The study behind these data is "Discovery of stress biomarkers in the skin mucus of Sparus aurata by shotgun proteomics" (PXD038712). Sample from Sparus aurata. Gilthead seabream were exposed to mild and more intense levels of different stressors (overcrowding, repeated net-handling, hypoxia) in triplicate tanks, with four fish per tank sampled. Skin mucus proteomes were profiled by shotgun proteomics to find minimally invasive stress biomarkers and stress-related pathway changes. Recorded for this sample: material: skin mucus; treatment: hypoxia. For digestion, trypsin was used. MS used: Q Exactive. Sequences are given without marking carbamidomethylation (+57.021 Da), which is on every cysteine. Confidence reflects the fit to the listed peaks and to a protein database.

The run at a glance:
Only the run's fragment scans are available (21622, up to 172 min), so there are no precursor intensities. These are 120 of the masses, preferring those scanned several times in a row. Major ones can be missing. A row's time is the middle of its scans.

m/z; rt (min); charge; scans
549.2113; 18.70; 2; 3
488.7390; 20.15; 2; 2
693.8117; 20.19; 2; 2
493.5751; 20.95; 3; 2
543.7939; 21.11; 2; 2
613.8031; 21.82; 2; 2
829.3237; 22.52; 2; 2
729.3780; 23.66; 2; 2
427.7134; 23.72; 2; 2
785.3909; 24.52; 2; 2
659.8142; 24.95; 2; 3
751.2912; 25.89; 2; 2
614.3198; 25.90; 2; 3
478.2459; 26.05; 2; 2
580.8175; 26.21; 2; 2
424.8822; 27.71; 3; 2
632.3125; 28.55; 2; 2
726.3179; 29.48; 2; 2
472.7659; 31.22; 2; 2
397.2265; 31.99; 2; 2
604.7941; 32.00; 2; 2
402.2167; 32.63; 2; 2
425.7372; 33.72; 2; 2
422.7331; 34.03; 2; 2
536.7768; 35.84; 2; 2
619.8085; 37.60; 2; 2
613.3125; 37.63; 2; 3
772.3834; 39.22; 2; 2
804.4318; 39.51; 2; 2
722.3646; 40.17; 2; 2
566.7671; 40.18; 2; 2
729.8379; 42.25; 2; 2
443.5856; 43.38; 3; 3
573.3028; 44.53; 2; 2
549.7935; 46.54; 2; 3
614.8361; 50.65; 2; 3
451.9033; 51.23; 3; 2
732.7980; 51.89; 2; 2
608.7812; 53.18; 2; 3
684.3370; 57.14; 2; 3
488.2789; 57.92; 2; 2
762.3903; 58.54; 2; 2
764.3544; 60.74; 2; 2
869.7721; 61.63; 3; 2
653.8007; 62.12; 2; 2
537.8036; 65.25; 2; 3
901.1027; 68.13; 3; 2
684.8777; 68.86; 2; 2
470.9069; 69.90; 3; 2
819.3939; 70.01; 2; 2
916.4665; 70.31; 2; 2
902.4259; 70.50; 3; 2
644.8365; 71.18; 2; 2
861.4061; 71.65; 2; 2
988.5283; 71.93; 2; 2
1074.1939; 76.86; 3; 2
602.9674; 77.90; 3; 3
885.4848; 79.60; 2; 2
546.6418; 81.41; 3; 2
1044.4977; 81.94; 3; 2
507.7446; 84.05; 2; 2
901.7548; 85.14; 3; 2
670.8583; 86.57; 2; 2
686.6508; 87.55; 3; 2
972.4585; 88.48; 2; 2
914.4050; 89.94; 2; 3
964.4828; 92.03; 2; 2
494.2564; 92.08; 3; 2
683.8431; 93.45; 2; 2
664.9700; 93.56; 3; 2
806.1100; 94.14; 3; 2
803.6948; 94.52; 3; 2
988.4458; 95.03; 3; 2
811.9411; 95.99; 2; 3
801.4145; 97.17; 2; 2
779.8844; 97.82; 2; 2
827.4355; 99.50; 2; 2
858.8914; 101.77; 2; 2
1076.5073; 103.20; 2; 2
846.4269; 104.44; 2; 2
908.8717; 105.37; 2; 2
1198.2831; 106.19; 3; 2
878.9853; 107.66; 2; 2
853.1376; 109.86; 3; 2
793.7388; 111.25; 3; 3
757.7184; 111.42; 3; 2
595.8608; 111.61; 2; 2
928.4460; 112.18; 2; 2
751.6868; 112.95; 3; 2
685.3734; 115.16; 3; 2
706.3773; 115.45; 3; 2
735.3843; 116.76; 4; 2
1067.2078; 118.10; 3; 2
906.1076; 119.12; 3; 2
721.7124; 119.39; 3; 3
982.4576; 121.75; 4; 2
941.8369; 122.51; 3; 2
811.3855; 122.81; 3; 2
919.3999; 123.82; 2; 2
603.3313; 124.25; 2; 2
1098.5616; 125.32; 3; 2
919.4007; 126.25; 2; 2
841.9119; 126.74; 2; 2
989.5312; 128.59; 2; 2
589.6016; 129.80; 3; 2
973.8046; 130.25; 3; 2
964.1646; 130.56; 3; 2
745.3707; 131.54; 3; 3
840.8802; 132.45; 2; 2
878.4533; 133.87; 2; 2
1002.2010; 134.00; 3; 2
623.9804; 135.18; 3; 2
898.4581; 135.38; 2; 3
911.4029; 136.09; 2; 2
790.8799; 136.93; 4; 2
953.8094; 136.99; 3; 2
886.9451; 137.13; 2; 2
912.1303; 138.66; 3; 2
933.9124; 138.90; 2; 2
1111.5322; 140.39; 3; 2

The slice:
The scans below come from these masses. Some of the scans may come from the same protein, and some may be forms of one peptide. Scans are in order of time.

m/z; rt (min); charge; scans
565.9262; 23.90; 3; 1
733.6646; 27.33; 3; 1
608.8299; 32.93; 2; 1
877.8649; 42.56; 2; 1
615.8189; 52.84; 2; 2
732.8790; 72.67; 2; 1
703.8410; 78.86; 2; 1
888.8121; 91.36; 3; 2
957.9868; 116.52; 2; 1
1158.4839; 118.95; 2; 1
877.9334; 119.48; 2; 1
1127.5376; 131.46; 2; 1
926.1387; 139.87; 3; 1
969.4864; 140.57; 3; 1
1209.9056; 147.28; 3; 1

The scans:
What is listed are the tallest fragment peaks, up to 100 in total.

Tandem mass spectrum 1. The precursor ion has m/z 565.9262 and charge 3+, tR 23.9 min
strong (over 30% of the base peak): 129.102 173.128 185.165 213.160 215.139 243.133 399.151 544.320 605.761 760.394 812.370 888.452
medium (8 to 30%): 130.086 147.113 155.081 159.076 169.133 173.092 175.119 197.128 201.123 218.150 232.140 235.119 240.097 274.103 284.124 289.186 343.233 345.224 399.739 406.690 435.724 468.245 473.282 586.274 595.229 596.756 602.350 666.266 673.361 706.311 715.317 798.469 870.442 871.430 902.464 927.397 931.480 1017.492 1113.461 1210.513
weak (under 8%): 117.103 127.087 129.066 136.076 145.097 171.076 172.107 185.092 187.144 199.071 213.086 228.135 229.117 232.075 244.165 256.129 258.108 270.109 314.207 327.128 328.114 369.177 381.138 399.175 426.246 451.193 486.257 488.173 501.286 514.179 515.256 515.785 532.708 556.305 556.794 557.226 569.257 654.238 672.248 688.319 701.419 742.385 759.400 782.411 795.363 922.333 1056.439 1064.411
Putative IDs:
- VLTGDPGEDPECHAAK: 99%
Protein: Importin 7 (IPO7, A0A671WA35)
Peak annotations:
147.113: y1
218.150: y2
289.186: y3
145.097: y3++
426.246: y4
586.274: y5
715.317: y6
812.370: y7
406.690: y7++
927.397: y8
1056.439: y9
1113.461: y10
1210.513: y11
605.761: y11++
213.160: b2
314.207: b3
486.257: b5
129.102: y1-H2O
130.086: y1-NH3
201.123: y2-NH3
596.756: y11-H2O++
468.245: b5-H2O
185.165: a2
270.109: int GDP
274.103: int TGD
284.124: int PGE
327.128: int GDPG
399.151: int DPGE
595.229: int PECHA
666.266: int PECHAA
Likely co-fragmented peptide: LEQSEAQLGR, 2+, precursor 565.79. Ions: y1 175.119, y2 232.140, b2 243.133, y3 345.224, y4 473.282, y5 544.320, y6 673.361, y7 760.394, y8 888.452, y9 1017.492

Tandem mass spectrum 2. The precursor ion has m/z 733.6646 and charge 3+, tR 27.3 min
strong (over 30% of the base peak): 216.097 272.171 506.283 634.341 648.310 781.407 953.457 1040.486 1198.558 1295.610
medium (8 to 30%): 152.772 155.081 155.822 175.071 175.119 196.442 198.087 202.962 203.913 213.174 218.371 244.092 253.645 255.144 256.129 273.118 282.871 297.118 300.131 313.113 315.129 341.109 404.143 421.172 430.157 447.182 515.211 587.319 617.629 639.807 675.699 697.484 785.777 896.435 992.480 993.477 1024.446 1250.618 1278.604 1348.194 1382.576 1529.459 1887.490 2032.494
Putative IDs:
- SSRDQGGSQ[+0.9840]PGTSGDFGAPHPR: 45%
- SSRDQ[+0.9840]GGSQPGTSGDFGAPHPR: 40%
Protein: Insulin-like growth factor 2 mRNA binding protein 2a (IGF2BP2, A0A671Z1L5)
Peak annotations for the first candidate:
175.119: y1
272.171: y2
506.283: y4
253.645: y4++
634.341: y6
781.407: y7
896.435: y8
953.457: y9
1040.486: y10
1198.558: y12
1295.610: y13
648.310: y13++
175.071: b2
255.144: y2-NH3
155.081: int PG
216.097: int DQ-CO
244.092: int DQ
256.129: int PGT
515.211: int PGTSGD

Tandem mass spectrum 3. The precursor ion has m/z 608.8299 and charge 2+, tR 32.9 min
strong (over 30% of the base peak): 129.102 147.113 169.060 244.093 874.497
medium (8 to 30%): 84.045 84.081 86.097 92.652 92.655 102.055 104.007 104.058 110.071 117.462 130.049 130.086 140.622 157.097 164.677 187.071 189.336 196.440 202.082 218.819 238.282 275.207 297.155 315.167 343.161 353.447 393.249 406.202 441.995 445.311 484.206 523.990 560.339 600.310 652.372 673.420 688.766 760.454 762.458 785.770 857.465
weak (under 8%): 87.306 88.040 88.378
Putative IDs:
- [+42.0106]-SGGVNSIDAVKK: 99%
Protein: Tropomyosin alpha-3 chain-like (LOC115581997, A0A671UX99)
Peak annotations:
147.113: y1
275.207: y2
445.311: y4
560.339: y5
673.420: y6
760.454: y7
874.497: y8
130.049: b1
187.071: b2
244.093: b3
343.161: b4
129.102: y1-H2O
130.086: y1-NH3
857.465: y8-NH3
169.060: b2-H2O
102.055: a1
315.167: a4
600.310: p-NH3++
157.097: int GV
202.082: int NS
84.081: Imm-K-NH3
86.097: Imm-L/I
88.040: Imm-D

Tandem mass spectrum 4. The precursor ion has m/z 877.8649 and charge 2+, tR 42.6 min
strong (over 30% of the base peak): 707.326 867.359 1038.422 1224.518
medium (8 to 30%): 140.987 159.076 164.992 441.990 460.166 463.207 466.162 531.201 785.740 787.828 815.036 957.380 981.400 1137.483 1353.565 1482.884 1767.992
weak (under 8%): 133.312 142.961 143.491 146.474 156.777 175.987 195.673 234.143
Putative IDs:
- ASGDAESVGNCPFCQR: 99%
Protein: Chloride intracellular channel protein 2 (CLIC3, A0A671W8S0)
Peak annotations:
463.207: y3
707.326: y5
867.359: y6
981.400: y7
1038.422: y8
1137.483: y9
1224.518: y10
1353.565: y11
159.076: b2
531.201: b6

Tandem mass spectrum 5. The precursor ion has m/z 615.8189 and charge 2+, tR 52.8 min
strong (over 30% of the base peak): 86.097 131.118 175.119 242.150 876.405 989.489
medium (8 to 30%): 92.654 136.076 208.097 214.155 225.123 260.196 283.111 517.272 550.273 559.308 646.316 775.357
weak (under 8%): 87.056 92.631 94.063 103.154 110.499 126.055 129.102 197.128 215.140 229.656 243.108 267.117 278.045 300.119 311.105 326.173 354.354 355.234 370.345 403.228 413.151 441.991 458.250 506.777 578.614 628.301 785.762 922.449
Putative IDs:
- LQLTEENLDR: 99%
Protein: Tropomyosin alpha-3 chain-like (LOC115581997, A0A671UX99)
Peak annotations:
175.119: y1
403.228: y3
517.272: y4
646.316: y5
775.357: y6
876.405: y7
989.489: y8
242.150: b2
355.234: b3
628.301: y5-H2O
550.273: y9-H2O++
225.123: b2-NH3
214.155: a2
197.128: int LT-H2O
215.140: int LT
86.097: Imm-L/I
87.056: Imm-N

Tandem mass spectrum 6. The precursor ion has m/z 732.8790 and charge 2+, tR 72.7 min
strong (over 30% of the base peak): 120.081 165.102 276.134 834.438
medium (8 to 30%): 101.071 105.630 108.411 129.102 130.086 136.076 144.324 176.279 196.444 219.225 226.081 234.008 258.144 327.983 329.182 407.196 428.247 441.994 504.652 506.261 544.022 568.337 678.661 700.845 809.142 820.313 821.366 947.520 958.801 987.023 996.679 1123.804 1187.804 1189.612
Putative IDs:
- FQNQLSGAIVMEK: 99%
Protein: vesicle-fusing ATPase (VPS4B, A0A671YY05)
Peak annotations:
407.196: y3
506.261: y4
834.438: y8
947.520: y9
276.134: b2
1189.612: b11
129.102: y1-H2O
130.086: y1-NH3
258.144: y2-H2O
329.182: int QLS
101.071: Imm-Q
120.081: Imm-F

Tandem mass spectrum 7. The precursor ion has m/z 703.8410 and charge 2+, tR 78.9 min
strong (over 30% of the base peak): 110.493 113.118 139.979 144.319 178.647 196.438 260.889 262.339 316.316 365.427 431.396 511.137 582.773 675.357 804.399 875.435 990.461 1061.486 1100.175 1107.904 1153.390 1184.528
Putative IDs:
- LTMADAELNCIR: 90%
Protein: Galactose-specific lectin nattectin-like (LOC115584950, A0A671U3W7)
Peak annotations:
675.357: y5
804.399: y6
875.435: y7
990.461: y8

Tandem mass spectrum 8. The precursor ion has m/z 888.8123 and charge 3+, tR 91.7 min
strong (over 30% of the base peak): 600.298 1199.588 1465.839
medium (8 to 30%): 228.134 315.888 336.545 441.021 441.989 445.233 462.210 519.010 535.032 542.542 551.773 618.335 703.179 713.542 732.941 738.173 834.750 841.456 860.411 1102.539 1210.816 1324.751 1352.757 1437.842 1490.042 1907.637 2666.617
Putative IDs:
- LNVGSDVRPTLTVLPPSSEELQQGK: 60%
Protein: a variant or close relative of Ig-like domain-containing protein (A0A671TI55), if the peptide is right
Peak annotations:
1102.539: y10
551.773: y10++
1199.588: y11
600.298: y11++
228.134: b2
841.456: b8
1352.757: b13
1465.839: b14
618.335: b12-H2O++
1437.842: a14

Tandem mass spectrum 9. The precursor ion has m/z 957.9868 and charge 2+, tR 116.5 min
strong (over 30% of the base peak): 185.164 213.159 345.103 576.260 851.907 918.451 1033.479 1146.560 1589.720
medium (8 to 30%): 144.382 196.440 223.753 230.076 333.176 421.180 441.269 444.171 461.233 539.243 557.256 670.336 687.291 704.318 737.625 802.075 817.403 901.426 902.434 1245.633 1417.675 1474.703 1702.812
Putative IDs:
- LVLN[+0.9840]GGDVLDTLQDQGEK: 99%
Protein: Glutamate--cysteine ligase (GCLC, A0A671YMF6)
Peak annotations:
333.176: y3
461.233: y4
576.260: y5
704.318: y6
817.403: y7
918.451: y8
1033.479: y9
1146.560: y10
1245.633: y11
1417.675: y13
1474.703: y14
1589.720: y15
1702.812: y16
851.907: y16++
213.159: b2
441.269: b4
670.336: b7
687.291: y6-NH3
901.426: y8-NH3
185.164: a2
230.076: int N[+0.9840]GG
345.103: int N[+0.9840]GGD
902.434: y8-NH3 iso1

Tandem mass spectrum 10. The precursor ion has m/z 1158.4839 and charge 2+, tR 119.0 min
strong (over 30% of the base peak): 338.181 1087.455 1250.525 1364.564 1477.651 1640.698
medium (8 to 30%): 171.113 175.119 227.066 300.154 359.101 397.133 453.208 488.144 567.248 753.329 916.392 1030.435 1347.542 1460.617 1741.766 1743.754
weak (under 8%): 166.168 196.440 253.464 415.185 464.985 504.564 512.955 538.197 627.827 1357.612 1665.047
Putative IDs:
- GIEDCTYINYGNYWNDYR: 99%
Protein: Galactose-specific lectin nattectin-like (LOC115584950, A0A671U3W7)
Peak annotations:
175.119: y1
338.181: y2
453.208: y3
567.248: y4
753.329: y5
916.392: y6
1030.435: y7
1087.455: y8
1250.525: y9
1364.564: y10
1477.651: y11
1640.698: y12
1741.766: y13
171.113: b2
300.154: b3
415.185: b4
1347.542: y10-NH3
1460.617: y11-NH3

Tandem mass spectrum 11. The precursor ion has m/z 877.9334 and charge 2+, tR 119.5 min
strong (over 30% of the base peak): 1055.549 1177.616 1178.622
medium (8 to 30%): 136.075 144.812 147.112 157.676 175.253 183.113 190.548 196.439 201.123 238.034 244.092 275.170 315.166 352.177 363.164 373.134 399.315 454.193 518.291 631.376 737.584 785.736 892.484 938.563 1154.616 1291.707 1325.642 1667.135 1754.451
Putative IDs:
- EVNEEVYNFLATAGAK: 90%
Protein: Aconitate hydratase, mitochondrial (ACO2, A0A671VX76)
Peak annotations:
147.112: y1
275.170: y3
518.291: y6
631.376: y7
892.484: y9
1055.549: y10
1154.616: y11
454.193: b4-H2O
201.123: a2
315.166: a3
373.134: int NEE
136.075: Imm-Y

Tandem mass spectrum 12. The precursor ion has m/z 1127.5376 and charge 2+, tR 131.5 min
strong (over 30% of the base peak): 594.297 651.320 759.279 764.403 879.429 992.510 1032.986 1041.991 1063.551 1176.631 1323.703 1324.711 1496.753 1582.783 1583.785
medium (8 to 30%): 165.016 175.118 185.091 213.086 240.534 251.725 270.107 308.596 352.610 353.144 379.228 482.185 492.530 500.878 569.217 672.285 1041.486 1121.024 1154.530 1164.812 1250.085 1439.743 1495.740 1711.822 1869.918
Putative IDs:
- ATPDGTESGDFLALDLGGTNFR: 99%
Protein: Phosphotransferase (LOC115594786, A0A671VBF2)
Peak annotations:
175.118: y1
594.297: y5
651.320: y6
764.403: y7
879.429: y8
992.510: y9
1063.551: y10
1176.631: y11
1323.703: y12
1495.740: y14
1582.783: y15
1711.822: y16
1041.486: y20++
672.285: b7
1032.986: y20-NH3++
185.091: int PD-CO
213.086: int PD
270.107: int PDG
1324.711: y12 iso1
1496.753: y14 iso1
1583.785: y15 iso1

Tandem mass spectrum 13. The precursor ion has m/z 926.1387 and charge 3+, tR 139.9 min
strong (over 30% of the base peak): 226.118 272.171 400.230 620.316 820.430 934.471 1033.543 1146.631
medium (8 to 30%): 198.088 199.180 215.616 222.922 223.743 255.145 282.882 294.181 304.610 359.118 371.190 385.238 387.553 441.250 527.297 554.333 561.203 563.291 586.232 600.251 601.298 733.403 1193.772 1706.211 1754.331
Putative IDs:
- AILDSAGSAVQLECSQIVNSLGYQPR: 90%
Protein: Poly [ADP-ribose] polymerase (LOC115581324, A0A671UDR1)
Peak annotations:
272.171: y2
400.230: y3
563.291: y4
620.316: y5
733.403: y6
820.430: y7
934.471: y8
1033.543: y9
1146.631: y10
255.145: y2-NH3
226.118: int QP
371.190: int QLE

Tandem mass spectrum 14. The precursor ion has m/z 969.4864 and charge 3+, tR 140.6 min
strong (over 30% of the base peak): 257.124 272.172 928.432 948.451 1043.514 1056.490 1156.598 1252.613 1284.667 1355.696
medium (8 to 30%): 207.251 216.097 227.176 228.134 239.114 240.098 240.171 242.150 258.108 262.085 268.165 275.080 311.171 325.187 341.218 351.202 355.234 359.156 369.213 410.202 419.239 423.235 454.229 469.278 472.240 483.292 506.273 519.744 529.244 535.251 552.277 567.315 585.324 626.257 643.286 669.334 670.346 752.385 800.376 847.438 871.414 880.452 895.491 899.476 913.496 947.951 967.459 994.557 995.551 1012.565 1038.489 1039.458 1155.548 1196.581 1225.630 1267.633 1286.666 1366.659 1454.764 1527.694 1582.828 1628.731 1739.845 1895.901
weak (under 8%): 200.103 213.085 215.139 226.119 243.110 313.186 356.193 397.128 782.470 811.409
Putative IDs:
- LTEQILNTVPGITCNPVQGAMYSFPR: 98%
Protein: alanine transaminase (B6A7X7)
Peak annotations:
272.172: y2
419.239: y3
506.273: y4
669.334: y5
800.376: y6
871.414: y7
928.432: y8
1056.490: y9
1155.548: y10
1252.613: y11
1366.659: y12
947.951: y17++
215.139: b2
472.240: b4
585.324: b5
913.496: b8
1012.565: b9
1038.489: y9-H2O
1039.458: y9-NH3
519.744: y9-H2O++
454.229: b4-H2O
567.315: b5-H2O
895.491: b8-H2O
994.557: b9-H2O
995.551: b9-NH3
216.097: int NT
228.134: int LN
240.098: int EQ-H2O
242.150: int QI
257.124: int QGA
258.108: int EQ
262.085: int TC
268.165: int PGI
275.080: int CN
311.171: int NPV
325.187: int PVQ
341.218: int ILN
356.193: int VQGA
359.156: int TEQ
369.213: int PGIT
469.278: int QILN
529.244: int PGITC
643.286: int PGITCN
948.451: y17++ iso1
Likely co-fragmented peptide: LLQQVAQIYQSIEFTR, 2+, precursor 969.03. Ions: b2 227.176, b3 355.234, y3 423.235, b4 483.292, y4 552.277, y7 880.452, y8 1043.514, y9 1156.598, y11 1355.696, y12 1454.764, y13 1582.828

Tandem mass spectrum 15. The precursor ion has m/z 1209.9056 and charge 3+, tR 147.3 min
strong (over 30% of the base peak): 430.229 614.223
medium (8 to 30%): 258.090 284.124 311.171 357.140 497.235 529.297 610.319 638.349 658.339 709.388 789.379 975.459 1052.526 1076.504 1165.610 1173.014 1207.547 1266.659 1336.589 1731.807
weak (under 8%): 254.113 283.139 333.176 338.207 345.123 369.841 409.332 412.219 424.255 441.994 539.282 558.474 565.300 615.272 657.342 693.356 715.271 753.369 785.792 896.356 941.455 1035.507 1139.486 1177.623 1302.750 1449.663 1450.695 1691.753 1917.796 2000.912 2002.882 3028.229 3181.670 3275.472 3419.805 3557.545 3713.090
Putative IDs:
- ADPNVIVDDLLTPCSP[+15.9949]GDPNAIEMTWMEVPGEK selected as M+1: 60%
- ADPNVIVDDLLTP[+15.9949]CSPGDPNAIEMTWMEVPGEK selected as M+1: 30%
Protein: vesicle-fusing ATPase (VPS4B, A0A671YY05)
Peak annotations for the first candidate:
333.176: y3
430.229: y4
529.297: y5
658.339: y6
789.379: y7
975.459: y8
1076.504: y9
1207.547: y10
1336.589: y11
1449.663: y12
1731.807: y15
284.124: b3
497.235: b5
610.319: b6
709.388: b7
1052.526: b10
1165.610: b11
1266.659: b12
412.219: y4-H2O
1035.507: b10-NH3
258.090: int PC
283.139: int PNA
311.171: int PNV
345.123: int PCS
424.255: int PNVI
638.349: int PNVIVD

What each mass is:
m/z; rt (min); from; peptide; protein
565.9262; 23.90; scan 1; VLTGDPGEDPECHAAK; IPO7
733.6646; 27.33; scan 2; SSRDQGGSQ[+0.9840]PGTSGDFGAPHPR (uncertain); IGF2BP2
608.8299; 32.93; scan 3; [+42.0106]-SGGVNSIDAVKK; Tropomyosin alpha-3 chain-like (A0A671UX99)
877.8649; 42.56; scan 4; ASGDAESVGNCPFCQR; CLIC3
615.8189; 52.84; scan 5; LQLTEENLDR; Tropomyosin alpha-3 chain-like (A0A671UX99)
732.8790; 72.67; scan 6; FQNQLSGAIVMEK; VPS4B
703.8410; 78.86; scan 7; LTMADAELNCIR; Galactose-specific lectin nattectin-like (A0A671U3W7)
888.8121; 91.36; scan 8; LNVGSDVRPTLTVLPPSSEELQQGK (uncertain); a variant or close relative of Ig-like domain-containing protein (A0A671TI55), if the peptide is right
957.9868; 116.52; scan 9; LVLN[+0.9840]GGDVLDTLQDQGEK; GCLC
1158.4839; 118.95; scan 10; GIEDCTYINYGNYWNDYR; Galactose-specific lectin nattectin-like (A0A671U3W7)
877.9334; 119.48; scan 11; EVNEEVYNFLATAGAK; ACO2
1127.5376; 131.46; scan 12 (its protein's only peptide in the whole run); ATPDGTESGDFLALDLGGTNFR; Phosphotransferase (A0A671VBF2) (rests on one peptide)
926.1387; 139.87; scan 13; AILDSAGSAVQLECSQIVNSLGYQPR; Poly [ADP-ribose] polymerase (A0A671UDR1)
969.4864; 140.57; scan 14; LTEQILNTVPGITCNPVQGAMYSFPR; alanine transaminase (B6A7X7)
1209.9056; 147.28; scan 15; ADPNVIVDDLLTPCSP[+15.9949]GDPNAIEMTWMEVPGEK selected as M+1 (site uncertain); VPS4B

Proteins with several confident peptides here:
- Scans 3 and 5: 2 peptides of Tropomyosin alpha-3 chain-like (LOC115581997, A0A671UX99). These scans cover residues 2-13 and 57-66 of its 249 residues.
- Scans 6 and 15: 2 peptides of vesicle-fusing ATPase (VPS4B, A0A671YY05). These scans cover residues 197-209 and 452-484 of its 525 residues.
- Scans 7 and 10: 2 peptides of Galactose-specific lectin nattectin-like (LOC115584950, A0A671U3W7). These scans cover residues 53-64 and 131-148 of its 161 residues.